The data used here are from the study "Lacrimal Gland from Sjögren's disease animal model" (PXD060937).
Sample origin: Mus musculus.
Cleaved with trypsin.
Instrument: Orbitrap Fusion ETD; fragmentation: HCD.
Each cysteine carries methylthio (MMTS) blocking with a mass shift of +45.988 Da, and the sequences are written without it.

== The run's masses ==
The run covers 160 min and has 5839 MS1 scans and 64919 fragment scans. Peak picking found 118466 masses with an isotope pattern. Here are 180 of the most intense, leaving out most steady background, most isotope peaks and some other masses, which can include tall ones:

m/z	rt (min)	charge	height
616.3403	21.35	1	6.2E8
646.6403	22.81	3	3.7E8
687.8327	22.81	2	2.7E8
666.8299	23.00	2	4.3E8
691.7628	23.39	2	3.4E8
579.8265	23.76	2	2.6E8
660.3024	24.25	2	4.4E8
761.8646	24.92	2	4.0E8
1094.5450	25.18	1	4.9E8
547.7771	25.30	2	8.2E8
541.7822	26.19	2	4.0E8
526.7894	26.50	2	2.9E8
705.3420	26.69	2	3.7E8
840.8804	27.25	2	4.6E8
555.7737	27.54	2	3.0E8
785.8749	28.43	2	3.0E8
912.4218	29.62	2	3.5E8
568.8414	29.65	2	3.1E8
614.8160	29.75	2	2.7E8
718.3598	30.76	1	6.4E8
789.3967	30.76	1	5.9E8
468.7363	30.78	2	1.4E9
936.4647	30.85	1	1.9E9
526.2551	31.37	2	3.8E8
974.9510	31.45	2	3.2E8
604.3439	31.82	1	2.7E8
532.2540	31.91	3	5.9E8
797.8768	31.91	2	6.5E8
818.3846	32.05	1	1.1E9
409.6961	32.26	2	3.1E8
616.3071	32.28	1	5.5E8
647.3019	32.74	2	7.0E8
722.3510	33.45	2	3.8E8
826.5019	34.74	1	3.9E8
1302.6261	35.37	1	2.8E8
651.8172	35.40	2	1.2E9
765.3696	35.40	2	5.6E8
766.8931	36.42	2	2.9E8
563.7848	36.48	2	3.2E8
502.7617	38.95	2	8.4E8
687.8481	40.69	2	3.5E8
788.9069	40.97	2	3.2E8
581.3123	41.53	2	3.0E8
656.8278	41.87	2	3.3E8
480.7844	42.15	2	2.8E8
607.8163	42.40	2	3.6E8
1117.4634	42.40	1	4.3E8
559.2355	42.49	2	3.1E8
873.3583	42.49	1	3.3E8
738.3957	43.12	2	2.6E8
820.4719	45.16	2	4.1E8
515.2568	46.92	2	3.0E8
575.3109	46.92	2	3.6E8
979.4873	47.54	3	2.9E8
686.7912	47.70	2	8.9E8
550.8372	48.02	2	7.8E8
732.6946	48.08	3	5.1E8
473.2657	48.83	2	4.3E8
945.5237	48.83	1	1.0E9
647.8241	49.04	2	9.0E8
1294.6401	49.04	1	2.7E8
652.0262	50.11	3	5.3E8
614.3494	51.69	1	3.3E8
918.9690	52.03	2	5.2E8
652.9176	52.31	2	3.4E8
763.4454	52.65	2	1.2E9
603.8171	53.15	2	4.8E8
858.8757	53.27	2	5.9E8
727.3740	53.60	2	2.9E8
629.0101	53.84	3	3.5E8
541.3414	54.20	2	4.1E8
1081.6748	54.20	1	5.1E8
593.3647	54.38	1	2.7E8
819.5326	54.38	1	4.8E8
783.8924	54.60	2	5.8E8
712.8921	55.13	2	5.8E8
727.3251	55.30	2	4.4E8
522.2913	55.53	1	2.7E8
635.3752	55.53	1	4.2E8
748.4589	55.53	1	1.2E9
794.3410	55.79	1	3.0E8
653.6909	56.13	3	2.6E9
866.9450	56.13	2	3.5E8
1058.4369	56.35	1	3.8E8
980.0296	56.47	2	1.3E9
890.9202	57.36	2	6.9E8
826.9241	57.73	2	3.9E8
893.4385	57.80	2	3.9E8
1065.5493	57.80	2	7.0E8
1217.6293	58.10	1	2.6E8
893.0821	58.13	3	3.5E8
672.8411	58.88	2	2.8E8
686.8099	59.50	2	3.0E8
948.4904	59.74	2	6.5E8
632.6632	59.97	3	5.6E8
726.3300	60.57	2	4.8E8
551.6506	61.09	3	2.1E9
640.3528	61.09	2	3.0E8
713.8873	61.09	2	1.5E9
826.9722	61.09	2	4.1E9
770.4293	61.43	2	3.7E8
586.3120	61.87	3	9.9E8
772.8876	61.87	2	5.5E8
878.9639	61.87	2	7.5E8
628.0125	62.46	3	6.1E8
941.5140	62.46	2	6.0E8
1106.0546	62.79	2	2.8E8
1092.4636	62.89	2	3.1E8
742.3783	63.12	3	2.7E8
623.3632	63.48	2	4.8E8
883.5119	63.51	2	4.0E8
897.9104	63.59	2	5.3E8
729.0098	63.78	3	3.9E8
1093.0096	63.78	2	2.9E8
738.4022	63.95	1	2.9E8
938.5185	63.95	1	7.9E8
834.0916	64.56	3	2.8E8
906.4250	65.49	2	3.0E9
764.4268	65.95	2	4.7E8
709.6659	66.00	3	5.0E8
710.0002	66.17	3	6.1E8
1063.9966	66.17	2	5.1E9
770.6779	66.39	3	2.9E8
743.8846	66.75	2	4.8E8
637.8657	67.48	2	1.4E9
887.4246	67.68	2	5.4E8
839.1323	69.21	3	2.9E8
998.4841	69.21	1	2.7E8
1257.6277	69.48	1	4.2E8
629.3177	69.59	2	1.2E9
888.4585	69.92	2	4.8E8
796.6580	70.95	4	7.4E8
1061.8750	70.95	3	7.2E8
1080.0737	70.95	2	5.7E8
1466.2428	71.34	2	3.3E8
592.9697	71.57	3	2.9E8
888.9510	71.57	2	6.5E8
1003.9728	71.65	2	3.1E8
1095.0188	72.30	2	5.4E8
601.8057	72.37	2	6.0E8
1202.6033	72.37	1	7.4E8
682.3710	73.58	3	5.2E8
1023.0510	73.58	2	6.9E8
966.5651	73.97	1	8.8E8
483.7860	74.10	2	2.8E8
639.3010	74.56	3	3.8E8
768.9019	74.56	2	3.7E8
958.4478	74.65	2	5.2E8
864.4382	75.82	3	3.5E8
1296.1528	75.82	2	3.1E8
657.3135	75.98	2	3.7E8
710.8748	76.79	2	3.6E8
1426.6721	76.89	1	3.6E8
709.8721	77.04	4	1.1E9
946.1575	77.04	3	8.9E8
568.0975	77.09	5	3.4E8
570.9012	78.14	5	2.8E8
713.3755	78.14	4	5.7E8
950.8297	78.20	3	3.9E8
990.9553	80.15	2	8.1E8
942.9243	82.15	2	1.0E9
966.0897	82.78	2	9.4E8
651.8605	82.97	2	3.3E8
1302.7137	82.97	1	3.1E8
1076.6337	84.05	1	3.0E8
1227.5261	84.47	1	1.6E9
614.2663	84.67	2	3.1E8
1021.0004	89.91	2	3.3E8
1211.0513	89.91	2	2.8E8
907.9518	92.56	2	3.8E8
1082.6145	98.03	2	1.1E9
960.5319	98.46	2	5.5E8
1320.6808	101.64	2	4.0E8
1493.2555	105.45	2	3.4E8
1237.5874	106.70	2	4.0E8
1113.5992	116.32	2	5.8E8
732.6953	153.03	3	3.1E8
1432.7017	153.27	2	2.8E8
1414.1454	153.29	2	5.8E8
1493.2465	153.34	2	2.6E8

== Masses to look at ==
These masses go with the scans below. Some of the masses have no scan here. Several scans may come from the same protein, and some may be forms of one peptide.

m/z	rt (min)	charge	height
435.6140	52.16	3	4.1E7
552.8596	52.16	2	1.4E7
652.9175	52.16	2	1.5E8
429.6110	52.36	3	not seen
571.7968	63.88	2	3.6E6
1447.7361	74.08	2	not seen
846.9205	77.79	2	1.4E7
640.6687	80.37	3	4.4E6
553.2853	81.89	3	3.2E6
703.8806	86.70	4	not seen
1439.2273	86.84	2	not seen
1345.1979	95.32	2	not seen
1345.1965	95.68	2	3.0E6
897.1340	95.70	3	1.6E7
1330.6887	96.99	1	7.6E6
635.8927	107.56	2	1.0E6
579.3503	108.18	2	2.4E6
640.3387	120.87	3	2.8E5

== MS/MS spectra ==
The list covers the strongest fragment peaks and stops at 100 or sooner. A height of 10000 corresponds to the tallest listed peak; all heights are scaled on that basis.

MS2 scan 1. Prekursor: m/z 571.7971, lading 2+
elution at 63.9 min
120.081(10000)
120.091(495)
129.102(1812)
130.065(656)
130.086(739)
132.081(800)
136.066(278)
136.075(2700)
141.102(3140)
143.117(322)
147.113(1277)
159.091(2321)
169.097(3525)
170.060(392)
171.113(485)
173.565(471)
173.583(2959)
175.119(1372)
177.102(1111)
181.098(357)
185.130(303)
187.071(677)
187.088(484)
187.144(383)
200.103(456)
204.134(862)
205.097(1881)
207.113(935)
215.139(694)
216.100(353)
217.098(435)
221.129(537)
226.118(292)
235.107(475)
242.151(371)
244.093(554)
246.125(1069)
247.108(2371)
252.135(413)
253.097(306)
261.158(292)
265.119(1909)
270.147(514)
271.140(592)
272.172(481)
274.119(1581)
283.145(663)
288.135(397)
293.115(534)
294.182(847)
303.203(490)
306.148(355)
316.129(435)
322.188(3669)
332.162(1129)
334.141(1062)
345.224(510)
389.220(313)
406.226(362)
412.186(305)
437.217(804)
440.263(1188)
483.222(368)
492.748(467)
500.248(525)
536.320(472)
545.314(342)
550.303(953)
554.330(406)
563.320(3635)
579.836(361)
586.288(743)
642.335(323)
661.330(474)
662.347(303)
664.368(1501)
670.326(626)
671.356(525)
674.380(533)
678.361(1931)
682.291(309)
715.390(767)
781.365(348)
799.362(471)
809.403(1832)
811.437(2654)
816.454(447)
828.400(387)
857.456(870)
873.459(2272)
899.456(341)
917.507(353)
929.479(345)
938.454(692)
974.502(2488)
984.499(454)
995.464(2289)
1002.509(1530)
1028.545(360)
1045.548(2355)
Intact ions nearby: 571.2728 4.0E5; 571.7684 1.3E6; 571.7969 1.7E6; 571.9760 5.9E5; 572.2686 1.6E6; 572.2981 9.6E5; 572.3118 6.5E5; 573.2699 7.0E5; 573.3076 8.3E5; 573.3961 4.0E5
Suggested sequence: PAYFTPTAFK
Est. probability: 99%
Protein: Lipase (Lipo1, F6WYC8)
Peak annotations: y1 at 147.113, y2 at 294.182, y5 at 563.320, y6 at 664.368, y7 at 811.437, y7^2 at 406.226, y8 at 974.502, b2 at 169.097, b3 at 332.162, y1-18 at 129.102, y1-17 at 130.086, y5-18 at 545.314, a2 at 141.102, int(PTA-18) at 252.135, int(PTA) at 270.147, int(YFT) at 412.186, int(AYFT) at 483.222, imm. F at 120.081, imm. Y at 136.075

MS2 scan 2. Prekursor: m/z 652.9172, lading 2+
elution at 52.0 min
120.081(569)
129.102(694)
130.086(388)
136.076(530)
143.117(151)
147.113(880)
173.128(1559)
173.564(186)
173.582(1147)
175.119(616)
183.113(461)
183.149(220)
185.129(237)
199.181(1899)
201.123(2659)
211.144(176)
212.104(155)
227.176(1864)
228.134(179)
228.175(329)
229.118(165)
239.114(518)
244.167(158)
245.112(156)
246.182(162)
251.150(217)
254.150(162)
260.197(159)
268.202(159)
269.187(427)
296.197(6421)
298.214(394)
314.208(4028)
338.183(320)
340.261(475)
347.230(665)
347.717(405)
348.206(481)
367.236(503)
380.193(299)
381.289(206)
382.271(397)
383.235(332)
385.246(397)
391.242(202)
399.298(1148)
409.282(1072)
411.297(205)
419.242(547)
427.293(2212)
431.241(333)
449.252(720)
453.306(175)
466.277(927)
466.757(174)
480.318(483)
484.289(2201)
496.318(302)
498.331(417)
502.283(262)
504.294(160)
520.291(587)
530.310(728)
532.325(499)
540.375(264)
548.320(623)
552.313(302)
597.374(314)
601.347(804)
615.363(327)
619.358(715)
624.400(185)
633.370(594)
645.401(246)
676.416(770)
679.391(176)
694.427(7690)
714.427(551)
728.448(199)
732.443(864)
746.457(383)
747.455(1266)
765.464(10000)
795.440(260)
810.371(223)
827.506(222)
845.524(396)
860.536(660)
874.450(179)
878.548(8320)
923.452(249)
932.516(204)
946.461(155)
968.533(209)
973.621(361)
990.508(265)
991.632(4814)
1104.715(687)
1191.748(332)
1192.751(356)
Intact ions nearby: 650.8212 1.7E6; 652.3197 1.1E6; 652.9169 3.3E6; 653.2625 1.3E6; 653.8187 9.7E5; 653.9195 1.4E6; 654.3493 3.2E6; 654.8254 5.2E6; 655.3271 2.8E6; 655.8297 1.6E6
Suggested sequence: LSILIAPIHTVK
Est. probability: 99%
Protein: Lipase (Lipo1, F6WYC8)
Peak annotations: y1 at 147.113, y2 at 246.182, y3 at 347.230, y4 at 484.289, y5 at 597.374, y6 at 694.427, y6^2 at 347.717, y7 at 765.464, y7^2 at 383.235, y8 at 878.548, y9 at 991.632, y9^2 at 496.318, y10 at 1104.715, y11 at 1191.748, b2 at 201.123, b3 at 314.208, b4 at 427.293, b5 at 540.375, y1-18 at 129.102, y1-17 at 130.086, y4-18 at 466.277, y6-18 at 676.416, y7-18 at 747.455, y8-18 at 860.536, y9-18 at 973.621, b2-18 at 183.113, b3-18 at 296.197, b4-18 at 409.282, a2 at 173.128, a4 at 399.298, int(PI-28) at 183.149, int(IA) at 185.129, int(IL-28) at 199.181, int(PI) at 211.144, int(IL) at 227.176, int(HT) at 239.114, int(IH) at 251.150, int(LIA) at 298.214, int(HTV) at 338.183, int(ILI) at 340.261, int(PIH) at 348.206, int(ILIA) at 411.297, int(APIH) at 419.242, int(PIHT) at 449.252, int(PIHTV) at 548.320, y11 13C at 1192.751

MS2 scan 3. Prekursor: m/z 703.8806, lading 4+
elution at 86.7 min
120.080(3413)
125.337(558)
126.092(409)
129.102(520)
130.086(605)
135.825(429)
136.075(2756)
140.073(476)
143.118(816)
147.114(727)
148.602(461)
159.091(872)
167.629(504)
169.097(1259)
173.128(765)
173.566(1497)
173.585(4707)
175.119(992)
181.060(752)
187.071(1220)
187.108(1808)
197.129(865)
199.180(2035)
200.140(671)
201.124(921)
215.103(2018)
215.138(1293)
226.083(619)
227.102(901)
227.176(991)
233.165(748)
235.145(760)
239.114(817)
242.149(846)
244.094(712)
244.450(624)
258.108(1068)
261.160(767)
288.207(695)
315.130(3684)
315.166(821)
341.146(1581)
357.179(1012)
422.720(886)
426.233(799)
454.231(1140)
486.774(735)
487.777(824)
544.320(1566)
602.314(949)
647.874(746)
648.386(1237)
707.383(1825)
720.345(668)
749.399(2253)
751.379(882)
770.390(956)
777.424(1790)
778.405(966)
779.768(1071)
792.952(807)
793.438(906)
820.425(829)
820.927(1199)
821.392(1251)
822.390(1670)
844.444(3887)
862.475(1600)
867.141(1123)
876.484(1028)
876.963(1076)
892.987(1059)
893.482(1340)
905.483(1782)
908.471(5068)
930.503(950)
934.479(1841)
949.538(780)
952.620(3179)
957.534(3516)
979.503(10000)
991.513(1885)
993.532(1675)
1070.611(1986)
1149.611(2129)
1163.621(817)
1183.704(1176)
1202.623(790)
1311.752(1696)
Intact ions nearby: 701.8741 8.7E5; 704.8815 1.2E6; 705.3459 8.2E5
Suggested sequence: VDVYITHSLAESSVQILIHYGQAIR
Est. probability: 99%
Protein: Lipase (Lipo1, F6WYC8)
Peak annotations: y1 at 175.119, y2 at 288.207, y5 at 544.320, y6 at 707.383, y7 at 844.444, y7^2 at 422.720, y8 at 957.534, y9 at 1070.611, y10 at 1183.704, y11 at 1311.752, y14^2 at 792.952, y16^2 at 892.987, y17^2 at 949.538, b2 at 215.103, b14^2 at 751.379, b21^2 at 1163.621, y11-17^2 at 647.874, a2 at 187.108, int(SVQ) at 315.166, imm. Y at 136.075, y16^2 13C at 893.482

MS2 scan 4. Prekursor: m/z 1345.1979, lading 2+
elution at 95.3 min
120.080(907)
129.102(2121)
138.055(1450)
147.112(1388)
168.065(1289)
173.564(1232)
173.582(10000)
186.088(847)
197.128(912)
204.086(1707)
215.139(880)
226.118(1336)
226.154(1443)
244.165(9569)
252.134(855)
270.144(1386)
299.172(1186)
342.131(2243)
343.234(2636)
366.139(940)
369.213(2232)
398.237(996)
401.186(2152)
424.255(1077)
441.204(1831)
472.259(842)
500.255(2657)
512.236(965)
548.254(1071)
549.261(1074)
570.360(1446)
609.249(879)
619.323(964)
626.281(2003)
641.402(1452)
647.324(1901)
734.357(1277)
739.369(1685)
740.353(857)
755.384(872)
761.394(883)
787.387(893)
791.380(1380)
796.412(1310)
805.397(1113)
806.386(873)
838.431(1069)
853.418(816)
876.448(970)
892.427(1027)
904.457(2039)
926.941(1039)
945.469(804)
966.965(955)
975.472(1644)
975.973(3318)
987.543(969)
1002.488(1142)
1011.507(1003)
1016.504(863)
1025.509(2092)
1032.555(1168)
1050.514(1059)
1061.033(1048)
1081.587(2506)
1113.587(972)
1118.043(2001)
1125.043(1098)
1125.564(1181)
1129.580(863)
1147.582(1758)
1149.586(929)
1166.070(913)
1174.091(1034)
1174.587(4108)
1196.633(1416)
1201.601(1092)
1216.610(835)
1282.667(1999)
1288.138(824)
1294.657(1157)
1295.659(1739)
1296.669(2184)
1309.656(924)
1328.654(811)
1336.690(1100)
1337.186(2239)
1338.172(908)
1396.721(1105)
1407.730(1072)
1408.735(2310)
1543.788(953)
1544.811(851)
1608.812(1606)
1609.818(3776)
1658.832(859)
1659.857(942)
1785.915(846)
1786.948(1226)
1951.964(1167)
Suggested sequence: VPTAMFSGLKDFLSNPEDVANLVPK
Est. probability: 99%
Protein: Lipase (Lipo1, F6WYC8)
Peak annotations: y1 at 147.112, y2 at 244.165, y3 at 343.234, y5 at 570.360, y6 at 641.402, y10 at 1081.587, y12 at 1282.667, y16 at 1785.915, y22^2 at 1196.633, y24^2 at 1295.659, b2 at 197.128, b4 at 369.213, b5 at 500.255, b6 at 647.324, b7 at 734.357, b8 at 791.380, b9 at 904.457, b10 at 1032.555, b11 at 1147.582, b12 at 1294.657, b13 at 1407.730, b15 at 1608.812, b18^2 at 975.472, b22^2 at 1174.091, y1-18 at 129.102, y2-18 at 226.154, b11-18 at 1129.580, b14-17^2 at 739.369, b18-17^2 at 966.965, b19-17^2 at 1016.504, a5 at 472.259, a6 at 619.323, p-17^2 at 1336.690, int(PTA-18) at 252.134, int(PTA) at 270.144, int(ANL) at 299.172, int(PED) at 342.131, int(VANL) at 398.237, int(PTAM) at 401.186, int(NLVP) at 424.255, int(PEDVA) at 512.236, int(PTAMF) at 548.254, int(PEDVAN) at 626.281, imm. F at 120.080, b18^2 13C at 975.973, p-17^2 13C at 1337.186

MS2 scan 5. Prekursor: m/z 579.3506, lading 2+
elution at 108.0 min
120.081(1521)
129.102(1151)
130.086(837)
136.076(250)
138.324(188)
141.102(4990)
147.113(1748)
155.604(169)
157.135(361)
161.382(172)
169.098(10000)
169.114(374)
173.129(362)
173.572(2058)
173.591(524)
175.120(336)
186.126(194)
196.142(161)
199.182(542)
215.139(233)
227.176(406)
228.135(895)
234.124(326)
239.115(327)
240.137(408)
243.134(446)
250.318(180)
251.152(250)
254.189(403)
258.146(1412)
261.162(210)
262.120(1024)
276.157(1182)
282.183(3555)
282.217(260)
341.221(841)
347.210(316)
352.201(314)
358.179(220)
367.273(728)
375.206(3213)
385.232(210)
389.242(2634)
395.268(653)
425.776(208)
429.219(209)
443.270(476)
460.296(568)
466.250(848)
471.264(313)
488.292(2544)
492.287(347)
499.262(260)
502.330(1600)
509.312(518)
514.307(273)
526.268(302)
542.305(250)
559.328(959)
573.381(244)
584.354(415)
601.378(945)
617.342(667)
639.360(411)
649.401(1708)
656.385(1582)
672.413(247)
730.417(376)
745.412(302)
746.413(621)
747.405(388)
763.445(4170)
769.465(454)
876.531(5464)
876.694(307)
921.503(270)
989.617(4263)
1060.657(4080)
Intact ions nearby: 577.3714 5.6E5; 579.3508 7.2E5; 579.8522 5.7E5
Suggested sequence: PAIINFILEK
Est. probability: 99%
Protein: Lipase (Lipo1, F6WYC8)
Peak annotations: y1 at 147.113, y2 at 276.157, y3 at 389.242, y4 at 502.330, y5 at 649.401, y6 at 763.445, y7 at 876.531, y8 at 989.617, y9 at 1060.657, b2 at 169.098, b3 at 282.183, b4 at 395.268, b5 at 509.312, b6 at 656.385, b7 at 769.465, y1-18 at 129.102, y1-17 at 130.086, y2-18 at 258.146, y6-18 at 745.412, y6-17 at 746.413, b5-17 at 492.287, b6-17 at 639.360, a2 at 141.102, a3 at 254.189, a4 at 367.273, int(II-28) at 199.182, int(LE-28) at 215.139, int(II) at 227.176, int(IN) at 228.135, int(NF-28) at 234.124, int(LE) at 243.134, int(FI) at 261.162, int(NF) at 262.120, int(IIN) at 341.221, int(INF) at 375.206, int(IINF) at 488.292, imm. F at 120.081

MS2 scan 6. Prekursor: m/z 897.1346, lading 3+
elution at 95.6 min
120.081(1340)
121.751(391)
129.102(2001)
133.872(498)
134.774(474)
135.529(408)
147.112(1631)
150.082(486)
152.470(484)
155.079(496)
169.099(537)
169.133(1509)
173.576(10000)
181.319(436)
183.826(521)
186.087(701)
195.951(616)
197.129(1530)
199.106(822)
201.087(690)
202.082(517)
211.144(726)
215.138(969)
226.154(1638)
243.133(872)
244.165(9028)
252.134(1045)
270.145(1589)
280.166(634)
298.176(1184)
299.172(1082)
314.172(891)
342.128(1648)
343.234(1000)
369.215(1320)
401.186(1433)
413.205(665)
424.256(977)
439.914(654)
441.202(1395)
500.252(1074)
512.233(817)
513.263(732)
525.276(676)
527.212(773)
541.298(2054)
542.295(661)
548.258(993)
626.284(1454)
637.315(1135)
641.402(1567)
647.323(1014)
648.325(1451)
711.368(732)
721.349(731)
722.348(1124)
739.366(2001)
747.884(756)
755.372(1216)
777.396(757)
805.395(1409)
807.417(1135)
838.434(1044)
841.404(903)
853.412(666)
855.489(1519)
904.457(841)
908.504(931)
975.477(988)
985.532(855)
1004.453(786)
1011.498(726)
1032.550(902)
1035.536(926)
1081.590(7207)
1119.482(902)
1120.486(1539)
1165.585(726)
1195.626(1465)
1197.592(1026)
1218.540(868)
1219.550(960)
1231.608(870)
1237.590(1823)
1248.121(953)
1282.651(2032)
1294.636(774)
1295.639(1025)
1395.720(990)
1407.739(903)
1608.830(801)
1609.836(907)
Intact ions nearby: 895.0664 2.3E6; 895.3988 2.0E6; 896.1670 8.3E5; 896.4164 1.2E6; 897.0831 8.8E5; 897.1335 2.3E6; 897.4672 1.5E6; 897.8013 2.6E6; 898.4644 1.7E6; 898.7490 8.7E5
Same neutral mass as scan 4, in a different charge state and at about the same time. The peaks in common include scan 4's b15, b18^2, y1, y2, y3, y6, y10 and y12.
Suggested sequence: VPTAMFSGLKDFLSNPEDVANLVPK
Est. probability: 99%
Protein: Lipase (Lipo1, F6WYC8)
Peak annotations: y1 at 147.112, y2 at 244.165, y3 at 343.234, y6 at 641.402, y8 at 855.489, y10 at 1081.590, y10^2 at 541.298, y11 at 1195.626, y12 at 1282.651, b2 at 197.129, b3 at 298.176, b4 at 369.215, b5 at 500.252, b6 at 647.323, b9 at 904.457, b10 at 1032.550, b12 at 1294.636, b13 at 1407.739, b14^2 at 747.884, b15 at 1608.830, b18^2 at 975.477, y1-18 at 129.102, y2-18 at 226.154, b3-18 at 280.166, b14-17^2 at 739.366, b22-17^2 at 1165.585, a2 at 169.133, int(PTA-18) at 252.134, int(PTA) at 270.145, int(ANL) at 299.172, int(PED) at 342.128, int(PTAM) at 401.186, int(NLVP) at 424.256, int(PEDVA) at 512.233, imm. F at 120.081, b12 13C at 1295.639, b15 13C at 1609.836

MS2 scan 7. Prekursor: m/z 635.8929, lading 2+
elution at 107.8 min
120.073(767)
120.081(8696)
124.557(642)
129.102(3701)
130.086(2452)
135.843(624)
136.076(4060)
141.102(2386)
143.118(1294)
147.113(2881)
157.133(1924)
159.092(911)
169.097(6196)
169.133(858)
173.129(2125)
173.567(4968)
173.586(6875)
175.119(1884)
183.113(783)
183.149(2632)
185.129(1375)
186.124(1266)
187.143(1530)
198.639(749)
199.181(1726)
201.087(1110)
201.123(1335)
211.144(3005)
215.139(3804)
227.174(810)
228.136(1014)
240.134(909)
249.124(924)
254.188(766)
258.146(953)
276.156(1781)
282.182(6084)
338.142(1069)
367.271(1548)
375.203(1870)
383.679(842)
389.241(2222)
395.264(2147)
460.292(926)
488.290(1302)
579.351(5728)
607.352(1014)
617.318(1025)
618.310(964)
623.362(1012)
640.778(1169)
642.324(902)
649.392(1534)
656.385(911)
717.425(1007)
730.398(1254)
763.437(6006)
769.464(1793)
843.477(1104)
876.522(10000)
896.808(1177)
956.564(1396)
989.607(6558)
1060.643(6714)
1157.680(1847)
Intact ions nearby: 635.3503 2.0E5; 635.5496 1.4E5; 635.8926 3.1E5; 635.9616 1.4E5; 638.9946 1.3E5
Compared with scan 5, the neutral mass is about 113.08 Da heavier. The peaks in common include scan 5's y1, y2, y3, y5, y6, y7, y8 and y9. Moved by the same mass: scan 5's b2 to 282.182 (b3 here), b3 to 395.264 (b4 here), b6 to 769.464 (b7 here).
Suggested sequence: LPAIINFILEK
Est. probability: 99%
Protein: Lipase (Lipo1, F6WYC8)
Peak annotations: y1 at 147.113, y2 at 276.156, y3 at 389.241, y5 at 649.392, y6 at 763.437, y7 at 876.522, y8 at 989.607, y9 at 1060.643, y10^2 at 579.351, b2 at 211.144, b3 at 282.182, b4 at 395.264, b7 at 769.464, y1-18 at 129.102, y1-17 at 130.086, y2-18 at 258.146, a2 at 183.149, a3 at 254.188, a4 at 367.271, int(PA-28) at 141.102, int(AI-28) at 157.133, int(PA) at 169.097, int(AI) at 185.129, int(II-28) at 199.181, int(II) at 227.174, int(IN) at 228.136, int(INF) at 375.203, int(IINF) at 488.290, imm. F at 120.081

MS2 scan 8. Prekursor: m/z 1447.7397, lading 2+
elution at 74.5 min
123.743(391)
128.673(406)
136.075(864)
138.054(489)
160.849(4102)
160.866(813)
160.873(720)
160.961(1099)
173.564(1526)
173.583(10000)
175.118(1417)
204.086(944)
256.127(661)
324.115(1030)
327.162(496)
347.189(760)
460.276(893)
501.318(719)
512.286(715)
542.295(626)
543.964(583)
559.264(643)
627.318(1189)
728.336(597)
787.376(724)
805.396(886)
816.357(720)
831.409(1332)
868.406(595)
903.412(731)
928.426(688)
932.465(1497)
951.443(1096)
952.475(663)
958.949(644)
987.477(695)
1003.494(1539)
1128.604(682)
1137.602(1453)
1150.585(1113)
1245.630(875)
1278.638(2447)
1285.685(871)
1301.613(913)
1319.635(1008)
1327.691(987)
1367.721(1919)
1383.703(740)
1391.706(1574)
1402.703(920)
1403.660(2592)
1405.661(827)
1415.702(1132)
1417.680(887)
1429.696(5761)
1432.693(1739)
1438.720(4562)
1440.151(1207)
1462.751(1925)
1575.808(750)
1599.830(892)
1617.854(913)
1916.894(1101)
Suggested sequence: QIYYAGHSQGTLIALGAFATNQELAEK
Est. probability: 99%
Protein: Lipase (Lipo1, F6WYC8)
Peak annotations: y3 at 347.189, y4 at 460.276, y7 at 831.409, y8 at 932.465, y9 at 1003.494, y10 at 1150.585, y12 at 1278.638, y13 at 1391.706, y14 at 1462.751, y15 at 1575.808, y22^2 at 1128.604, y24^2 at 1245.630, y26^2 at 1383.703, b12 at 1319.635, b13 at 1432.693, b7-17 at 816.357, b8-17 at 903.412, b12-18 at 1301.613, b13-17 at 1415.702, b15-17 at 1599.830, p-18^2 at 1438.720, imm. Y at 136.075

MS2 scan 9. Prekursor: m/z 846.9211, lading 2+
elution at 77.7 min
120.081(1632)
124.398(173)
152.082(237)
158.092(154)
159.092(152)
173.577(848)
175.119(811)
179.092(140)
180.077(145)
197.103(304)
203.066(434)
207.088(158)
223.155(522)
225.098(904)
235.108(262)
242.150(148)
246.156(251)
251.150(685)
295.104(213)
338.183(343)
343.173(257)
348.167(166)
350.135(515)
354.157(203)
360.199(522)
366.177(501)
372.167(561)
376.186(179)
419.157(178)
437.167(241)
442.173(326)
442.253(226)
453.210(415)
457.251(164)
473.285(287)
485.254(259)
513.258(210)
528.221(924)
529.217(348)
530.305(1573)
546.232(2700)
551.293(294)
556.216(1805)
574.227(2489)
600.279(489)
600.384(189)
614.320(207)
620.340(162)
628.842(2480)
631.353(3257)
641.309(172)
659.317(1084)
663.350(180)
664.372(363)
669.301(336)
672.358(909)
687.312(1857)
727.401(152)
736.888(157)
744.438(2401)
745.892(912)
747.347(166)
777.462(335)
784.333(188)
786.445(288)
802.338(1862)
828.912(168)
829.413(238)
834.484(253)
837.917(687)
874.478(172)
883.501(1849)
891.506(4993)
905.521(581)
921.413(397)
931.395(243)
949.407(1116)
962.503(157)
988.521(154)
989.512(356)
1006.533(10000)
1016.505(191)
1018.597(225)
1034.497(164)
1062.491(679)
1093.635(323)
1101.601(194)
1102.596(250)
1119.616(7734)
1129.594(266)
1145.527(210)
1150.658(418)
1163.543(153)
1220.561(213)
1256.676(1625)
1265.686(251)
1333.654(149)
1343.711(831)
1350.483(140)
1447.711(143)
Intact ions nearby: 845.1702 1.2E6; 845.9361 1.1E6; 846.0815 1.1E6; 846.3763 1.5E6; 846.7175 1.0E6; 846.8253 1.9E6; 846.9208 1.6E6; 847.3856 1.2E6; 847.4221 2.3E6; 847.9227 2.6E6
Suggested sequence: SDFSHLDFITGLNAR
Est. probability: 99%
Protein: Lipase (Lipo1, F6WYC8)
Peak annotations: y1 at 175.119, y2 at 246.156, y3 at 360.199, y4 at 473.285, y5 at 530.305, y6 at 631.353, y7 at 744.438, y8 at 891.506, y9 at 1006.533, y10 at 1119.616, y11 at 1256.676, y11^2 at 628.842, y12 at 1343.711, y12^2 at 672.358, y13^2 at 745.892, b2 at 203.066, b3 at 350.135, b4 at 437.167, b5 at 574.227, b6 at 687.312, b7 at 802.338, b8 at 949.407, b9 at 1062.491, b10 at 1163.543, b11 at 1220.561, b12 at 1333.654, y1-17 at 158.092, y3-17 at 343.173, y8-17 at 874.478, y9-18 at 988.521, y9-17 at 989.512, y10-18 at 1101.601, y10-17 at 1102.596, y12-18^2 at 663.350, y13-18^2 at 736.888, b4-18 at 419.157, b5-18 at 556.216, b6-18 at 669.301, b7-18 at 784.333, b8-18 at 931.395, b10-18 at 1145.527, a5 at 546.232, a6 at 659.317, a8 at 921.413, a9 at 1034.497, p-18^2 at 837.917, int(SH-28) at 197.103, int(SH-18) at 207.088, int(HL-28) at 223.155, int(SH) at 225.098, int(FS) at 235.108, int(HL) at 251.150, int(SHL) at 338.183, int(FSH-18) at 354.157, int(HLD) at 366.177, int(FSH) at 372.167, int(LDF) at 376.186, int(SHLD) at 453.210, int(FSHL) at 485.254, imm. F at 120.081

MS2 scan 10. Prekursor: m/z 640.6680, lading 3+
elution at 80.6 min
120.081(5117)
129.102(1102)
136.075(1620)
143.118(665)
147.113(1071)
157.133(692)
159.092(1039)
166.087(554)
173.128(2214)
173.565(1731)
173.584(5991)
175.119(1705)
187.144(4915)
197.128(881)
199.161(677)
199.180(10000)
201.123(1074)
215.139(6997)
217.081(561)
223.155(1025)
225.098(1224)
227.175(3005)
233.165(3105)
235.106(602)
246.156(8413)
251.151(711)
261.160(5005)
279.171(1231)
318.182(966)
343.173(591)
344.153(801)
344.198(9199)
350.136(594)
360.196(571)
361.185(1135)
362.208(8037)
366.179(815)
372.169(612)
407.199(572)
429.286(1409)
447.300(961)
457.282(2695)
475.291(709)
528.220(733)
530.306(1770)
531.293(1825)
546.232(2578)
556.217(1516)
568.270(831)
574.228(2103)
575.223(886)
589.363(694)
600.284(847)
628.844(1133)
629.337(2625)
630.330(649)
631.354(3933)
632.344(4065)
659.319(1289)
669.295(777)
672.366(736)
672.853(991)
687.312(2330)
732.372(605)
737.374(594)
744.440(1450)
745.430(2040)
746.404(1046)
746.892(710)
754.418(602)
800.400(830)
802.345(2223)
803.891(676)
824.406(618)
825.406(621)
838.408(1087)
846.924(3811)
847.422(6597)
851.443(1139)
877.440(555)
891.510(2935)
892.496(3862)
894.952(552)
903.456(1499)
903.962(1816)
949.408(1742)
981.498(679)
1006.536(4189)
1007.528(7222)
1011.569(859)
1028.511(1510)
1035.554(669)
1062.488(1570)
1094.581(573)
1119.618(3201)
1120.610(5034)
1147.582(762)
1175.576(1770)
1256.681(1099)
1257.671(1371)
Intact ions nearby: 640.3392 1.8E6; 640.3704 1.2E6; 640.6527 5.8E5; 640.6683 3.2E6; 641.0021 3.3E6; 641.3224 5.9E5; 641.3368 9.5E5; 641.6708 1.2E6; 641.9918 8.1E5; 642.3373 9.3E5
Suggested sequence: IISDFSHLDFITGLN[Deamidated]AR
Est. probability: 98%
Protein: Lipase (Lipo1, F6WYC8)
Peak annotations: y1 at 175.119, y2 at 246.156, y3 at 361.185, y5 at 531.293, y6 at 632.344, y7 at 745.430, y8 at 892.496, y9 at 1007.528, y10 at 1120.610, y11 at 1257.671, y11^2 at 629.337, y12^2 at 672.853, y14^2 at 803.891, y15^2 at 847.422, y16^2 at 903.962, b2 at 227.175, b7 at 800.400, b9 at 1028.511, b10 at 1175.576, y3-18 at 343.173, y3-17 at 344.153, y13-18^2 at 737.374, y15-18^2 at 838.408, y16-18^2 at 894.952, a2 at 199.180, a10 at 1147.582, int(FIT-18) at 344.198, int(SDF) at 350.136, int(FIT) at 362.208, int(HLD) at 366.179, int(FSH) at 372.169, imm. F at 120.081

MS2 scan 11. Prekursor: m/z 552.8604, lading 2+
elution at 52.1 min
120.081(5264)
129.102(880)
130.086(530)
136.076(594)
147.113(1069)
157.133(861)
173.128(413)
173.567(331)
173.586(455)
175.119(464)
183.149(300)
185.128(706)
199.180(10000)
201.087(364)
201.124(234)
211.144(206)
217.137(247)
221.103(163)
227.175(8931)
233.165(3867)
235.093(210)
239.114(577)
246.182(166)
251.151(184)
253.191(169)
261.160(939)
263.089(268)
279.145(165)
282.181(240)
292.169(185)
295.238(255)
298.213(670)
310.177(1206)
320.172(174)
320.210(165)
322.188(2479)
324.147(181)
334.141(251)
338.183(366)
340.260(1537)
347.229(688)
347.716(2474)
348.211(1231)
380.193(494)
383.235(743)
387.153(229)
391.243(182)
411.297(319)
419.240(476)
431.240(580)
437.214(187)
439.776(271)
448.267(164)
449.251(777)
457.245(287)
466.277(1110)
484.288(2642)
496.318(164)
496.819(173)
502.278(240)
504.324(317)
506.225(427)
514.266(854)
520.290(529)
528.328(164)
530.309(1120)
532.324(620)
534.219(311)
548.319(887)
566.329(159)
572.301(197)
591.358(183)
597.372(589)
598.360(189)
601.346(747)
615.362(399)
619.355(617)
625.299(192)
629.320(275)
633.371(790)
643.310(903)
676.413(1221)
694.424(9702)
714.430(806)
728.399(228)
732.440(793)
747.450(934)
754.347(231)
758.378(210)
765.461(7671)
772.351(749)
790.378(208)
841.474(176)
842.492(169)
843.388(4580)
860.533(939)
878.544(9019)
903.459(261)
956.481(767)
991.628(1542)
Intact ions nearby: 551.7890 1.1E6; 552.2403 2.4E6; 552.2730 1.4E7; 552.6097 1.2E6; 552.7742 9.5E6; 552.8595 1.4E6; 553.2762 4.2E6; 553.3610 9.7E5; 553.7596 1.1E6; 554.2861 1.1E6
Against scan 2, this peptide measures about 200.11 Da lighter. The two peak together, so the shorter may have broken off the longer in the ion source. Recurring here: that scan's y5, y6, y6^2, y7, y7^2, y8, y9 and y9^2. Shifted by that mass: scan 2's b4 to 227.175 (b2 here), b5 to 340.260 (b3 here).
Suggested sequence: ILIAPIHTVK
Est. probability: 99%
Protein: Lipase (Lipo1, F6WYC8)
Peak annotations: y1 at 147.113, y2 at 246.182, y3 at 347.229, y4 at 484.288, y5 at 597.372, y6 at 694.424, y6^2 at 347.716, y7 at 765.461, y7^2 at 383.235, y8 at 878.544, y8^2 at 439.776, y9 at 991.628, y9^2 at 496.318, b2 at 227.175, b3 at 340.260, b4 at 411.297, y1-18 at 129.102, y1-17 at 130.086, y4-18 at 466.277, y6-18 at 676.413, y7-18 at 747.450, y8-18 at 860.533, a2 at 199.180, int(IA-28) at 157.133, int(TV-28) at 173.128, int(PI-28) at 183.149, int(IA) at 185.128, int(TV) at 201.124, int(PI) at 211.144, int(HT-18) at 221.103, int(HT) at 239.114, int(IH) at 251.151, int(IAP) at 282.181, int(LIA) at 298.213, int(HTV-18) at 320.172, int(HTV) at 338.183, int(APIH) at 419.240, int(PIHT) at 449.251, int(PIHTV) at 548.319, y9^2 13C at 496.819

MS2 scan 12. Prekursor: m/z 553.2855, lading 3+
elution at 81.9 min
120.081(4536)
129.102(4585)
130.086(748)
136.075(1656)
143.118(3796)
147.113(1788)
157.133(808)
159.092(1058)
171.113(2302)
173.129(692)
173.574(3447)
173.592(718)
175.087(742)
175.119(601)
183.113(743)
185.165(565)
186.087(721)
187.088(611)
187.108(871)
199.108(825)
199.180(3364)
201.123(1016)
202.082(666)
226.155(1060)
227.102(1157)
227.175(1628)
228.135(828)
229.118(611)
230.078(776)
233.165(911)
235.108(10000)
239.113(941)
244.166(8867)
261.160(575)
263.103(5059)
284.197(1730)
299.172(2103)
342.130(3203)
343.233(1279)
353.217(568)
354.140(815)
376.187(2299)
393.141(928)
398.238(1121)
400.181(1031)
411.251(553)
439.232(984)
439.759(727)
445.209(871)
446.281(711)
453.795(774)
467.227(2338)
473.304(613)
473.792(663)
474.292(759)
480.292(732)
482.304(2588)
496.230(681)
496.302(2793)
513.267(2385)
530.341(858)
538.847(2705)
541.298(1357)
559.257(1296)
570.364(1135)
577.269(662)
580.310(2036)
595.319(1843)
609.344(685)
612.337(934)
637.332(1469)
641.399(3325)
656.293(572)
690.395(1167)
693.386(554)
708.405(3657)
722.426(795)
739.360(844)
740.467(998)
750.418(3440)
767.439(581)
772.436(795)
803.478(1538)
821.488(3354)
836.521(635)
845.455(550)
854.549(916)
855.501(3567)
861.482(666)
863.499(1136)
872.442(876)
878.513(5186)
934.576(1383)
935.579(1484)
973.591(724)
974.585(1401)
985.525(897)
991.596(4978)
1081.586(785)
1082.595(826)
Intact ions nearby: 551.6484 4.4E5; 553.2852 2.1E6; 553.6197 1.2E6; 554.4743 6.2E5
Relative to scan 4, the neutral mass is about 1031.55 Da lighter. The peaks in common include scan 4's y1, y2, y3, y5, y6 and y10. Moved by the same mass: scan 4's b12 to 263.103 (b2 here), b13 to 376.187 (b3 here).
Suggested sequence: DFLSNPEDVANLVPK
Est. probability: 99%
Protein: Lipase (Lipo1, F6WYC8)
Peak annotations: y1 at 147.113, y2 at 244.166, y3 at 343.233, y5 at 570.364, y6 at 641.399, y7 at 740.467, y8 at 855.501, y10 at 1081.586, y10^2 at 541.298, b2 at 263.103, b3 at 376.187, y1-18 at 129.102, y1-17 at 130.086, y2-18 at 226.155, b4-18 at 445.209, b5-18 at 559.257, a2 at 235.108, int(ANL) at 299.172, int(PED) at 342.130, int(VANL) at 398.238, int(DVAN) at 400.181, imm. F at 120.081, y10 13C at 1082.595

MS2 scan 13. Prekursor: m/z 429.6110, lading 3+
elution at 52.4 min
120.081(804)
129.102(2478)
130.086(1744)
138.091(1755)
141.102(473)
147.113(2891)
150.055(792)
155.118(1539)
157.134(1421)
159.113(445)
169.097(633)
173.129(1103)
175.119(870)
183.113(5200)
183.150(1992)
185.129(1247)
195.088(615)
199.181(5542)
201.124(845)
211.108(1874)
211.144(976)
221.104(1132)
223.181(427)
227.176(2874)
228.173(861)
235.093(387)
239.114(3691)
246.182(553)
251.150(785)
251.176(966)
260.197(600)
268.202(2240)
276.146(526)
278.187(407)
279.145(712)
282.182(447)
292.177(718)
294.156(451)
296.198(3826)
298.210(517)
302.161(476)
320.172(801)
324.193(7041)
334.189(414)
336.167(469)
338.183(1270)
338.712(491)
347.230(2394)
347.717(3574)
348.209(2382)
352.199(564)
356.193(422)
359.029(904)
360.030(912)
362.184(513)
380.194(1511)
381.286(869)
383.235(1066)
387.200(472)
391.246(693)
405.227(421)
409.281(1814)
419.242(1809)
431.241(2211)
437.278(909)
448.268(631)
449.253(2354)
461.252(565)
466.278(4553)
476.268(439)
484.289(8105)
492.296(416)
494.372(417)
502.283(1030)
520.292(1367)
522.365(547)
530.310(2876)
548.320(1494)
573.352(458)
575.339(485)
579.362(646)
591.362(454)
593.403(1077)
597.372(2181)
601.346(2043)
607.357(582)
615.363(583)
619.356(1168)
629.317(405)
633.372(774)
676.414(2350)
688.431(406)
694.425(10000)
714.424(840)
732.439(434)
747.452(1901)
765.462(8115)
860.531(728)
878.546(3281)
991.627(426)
Compared with scan 2, this peptide measures about 18.01 Da lighter. The peaks in common include that scan's y4, y5, y6, y6^2, y7, y7^2, y8 and y9. Moved by the same mass: that scan's b2 to 183.113, b3 to 296.198, b4 to 409.281, b5 to 522.365.
Suggested sequence: LS[Dehydrated]ILIAPIHTVK
Est. probability: 80%
Protein: Lipase (Lipo1, F6WYC8), if the peptide is right
Peak annotations: y1 at 147.113, y2 at 246.182, y3 at 347.230, y4 at 484.289, y5 at 597.372, y6 at 694.425, y6^2 at 347.717, y7 at 765.462, y7^2 at 383.235, y8 at 878.546, y9 at 991.627, b2 at 183.113, b3 at 296.198, b4 at 409.281, b5 at 522.365, b6 at 593.403, y1-18 at 129.102, y1-17 at 130.086, y2-18 at 228.173, y4-18 at 466.278, y5-18 at 579.362, y6-18 at 676.414, y6-18^2 at 338.712, y7-18 at 747.452, y8-18 at 860.531, b3-18 at 278.187, a2 at 155.118, a3 at 268.202, a4 at 381.286, a5 at 494.372, int(AP-28) at 141.102, int(IA-28) at 157.134, int(AP) at 169.097, int(TV-28) at 173.129, int(PI-28) at 183.150, int(IA) at 185.129, int(IL-28) at 199.181, int(TV) at 201.124, int(PI) at 211.144, int(HT-18) at 221.104, int(IL) at 227.176, int(HT) at 239.114, int(IH) at 251.150, int(IAP) at 282.182, int(HTV-18) at 320.172, int(IHT-18) at 334.189, int(HTV) at 338.183, int(IHT) at 352.199, int(APIH) at 419.242, int(PIHT) at 449.253, int(PIHTV) at 548.320

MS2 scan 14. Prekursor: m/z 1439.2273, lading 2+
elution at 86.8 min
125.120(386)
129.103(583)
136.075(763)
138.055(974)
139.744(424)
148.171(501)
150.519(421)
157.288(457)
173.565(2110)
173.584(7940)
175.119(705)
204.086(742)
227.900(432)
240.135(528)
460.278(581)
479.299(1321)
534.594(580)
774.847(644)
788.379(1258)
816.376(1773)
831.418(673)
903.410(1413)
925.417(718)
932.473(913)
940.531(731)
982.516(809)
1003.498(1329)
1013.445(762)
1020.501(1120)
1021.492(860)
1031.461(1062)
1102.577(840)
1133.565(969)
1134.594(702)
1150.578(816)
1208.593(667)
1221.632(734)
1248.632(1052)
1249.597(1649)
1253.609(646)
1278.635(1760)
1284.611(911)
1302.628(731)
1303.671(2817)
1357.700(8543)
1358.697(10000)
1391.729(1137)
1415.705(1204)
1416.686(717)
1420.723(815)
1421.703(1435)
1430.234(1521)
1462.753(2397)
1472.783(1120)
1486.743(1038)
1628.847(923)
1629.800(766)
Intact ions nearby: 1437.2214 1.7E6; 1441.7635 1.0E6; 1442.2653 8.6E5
Against scan 8, the neutral mass is about 17.02 Da lighter. Shared peaks include scan 8's y4, y7, y8, y9, y10, y12, y13 and y14. Shifted by that mass: that scan's b12 to 1302.628.
Suggested sequence: [Gln->pyro-Glu]-QIYYAGHSQGTLIALGAFATNQELAEK
Est. probability: 99%
Protein: Lipase (Lipo1, F6WYC8)
Peak annotations: y4 at 460.278, y7 at 831.418, y8 at 932.473, y9 at 1003.498, y10 at 1150.578, y11 at 1221.632, y12 at 1278.635, y13 at 1391.729, y14 at 1462.753, b7 at 816.376, b8 at 903.410, b9 at 1031.461, b12 at 1302.628, b13 at 1415.705, b14 at 1486.743, y1-18 at 129.103, y10-17 at 1133.565, b9-18 at 1013.445, b12-18 at 1284.611, a7 at 788.379, p-18^2 at 1430.234, imm. Y at 136.075

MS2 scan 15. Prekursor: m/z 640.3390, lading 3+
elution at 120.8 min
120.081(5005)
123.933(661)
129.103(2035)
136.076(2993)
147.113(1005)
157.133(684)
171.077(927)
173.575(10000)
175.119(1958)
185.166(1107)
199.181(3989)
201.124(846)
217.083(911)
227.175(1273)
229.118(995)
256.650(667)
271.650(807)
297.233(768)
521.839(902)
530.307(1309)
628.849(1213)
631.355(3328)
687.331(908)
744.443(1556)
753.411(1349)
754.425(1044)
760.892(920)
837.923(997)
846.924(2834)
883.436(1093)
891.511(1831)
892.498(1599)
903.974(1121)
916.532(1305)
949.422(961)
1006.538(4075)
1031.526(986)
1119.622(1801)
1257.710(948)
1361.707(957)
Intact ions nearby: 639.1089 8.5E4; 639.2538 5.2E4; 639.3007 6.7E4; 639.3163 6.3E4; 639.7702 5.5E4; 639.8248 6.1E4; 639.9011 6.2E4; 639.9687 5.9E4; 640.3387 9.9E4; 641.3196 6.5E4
Against scan 10, the neutral mass is about 0.99 Da lighter. Shared peaks include that scan's b2 and y1. Shifted by that mass: scan 10's y5 to 530.307, y6 to 631.355, y7 to 744.443, y8 to 891.511, y9 to 1006.538.
Suggested sequence: IISDFSHLDFITGLNAR
Est. probability: 99%
Protein: Lipase (Lipo1, F6WYC8)
Peak annotations: y1 at 175.119, y5 at 530.307, y6 at 631.355, y7 at 744.443, y8 at 891.511, y9 at 1006.538, y10 at 1119.622, y11^2 at 628.849, y15^2 at 846.924, b2 at 227.175, y15-18^2 at 837.923, a2 at 199.181, int(IS) at 201.124, int(LD) at 229.118, imm. F at 120.081

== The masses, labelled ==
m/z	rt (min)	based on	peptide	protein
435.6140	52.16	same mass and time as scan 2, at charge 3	LSILIAPIHTVK	Lipo1
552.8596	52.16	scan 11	ILIAPIHTVK	Lipo1
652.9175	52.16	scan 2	LSILIAPIHTVK	Lipo1
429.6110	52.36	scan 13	LS[Dehydrated]ILIAPIHTVK (uncertain)	Lipo1, if the peptide is right
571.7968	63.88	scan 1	PAYFTPTAFK	Lipo1
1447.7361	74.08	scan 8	QIYYAGHSQGTLIALGAFATNQELAEK	Lipo1
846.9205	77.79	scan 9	SDFSHLDFITGLNAR	Lipo1
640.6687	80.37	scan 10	IISDFSHLDFITGLN[Deamidated]AR	Lipo1
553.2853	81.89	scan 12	DFLSNPEDVANLVPK	Lipo1
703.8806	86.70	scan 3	VDVYITHSLAESSVQILIHYGQAIR	Lipo1
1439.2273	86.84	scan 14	[Gln->pyro-Glu]-QIYYAGHSQGTLIALGAFATNQELAEK	Lipo1
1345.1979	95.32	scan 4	VPTAMFSGLKDFLSNPEDVANLVPK	Lipo1
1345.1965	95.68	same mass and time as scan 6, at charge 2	VPTAMFSGLKDFLSNPEDVANLVPK	Lipo1
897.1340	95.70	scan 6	VPTAMFSGLKDFLSNPEDVANLVPK	Lipo1
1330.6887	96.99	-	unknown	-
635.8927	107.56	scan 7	LPAIINFILEK	Lipo1
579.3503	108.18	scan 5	PAIINFILEK	Lipo1
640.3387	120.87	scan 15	IISDFSHLDFITGLNAR	Lipo1

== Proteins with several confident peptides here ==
- Scans 1, 2, 3, 4, 5, 6, 7, 8, 9, 10, 11, 12, 14 and 15: 11 peptides of Lipase (Lipo1, F6WYC8). These scans cover residues 148-158, 163-189, 192-203, 212-221, 272-296, 330-354 and 363-379 of its 399 residues. Scan 13 may belong here too.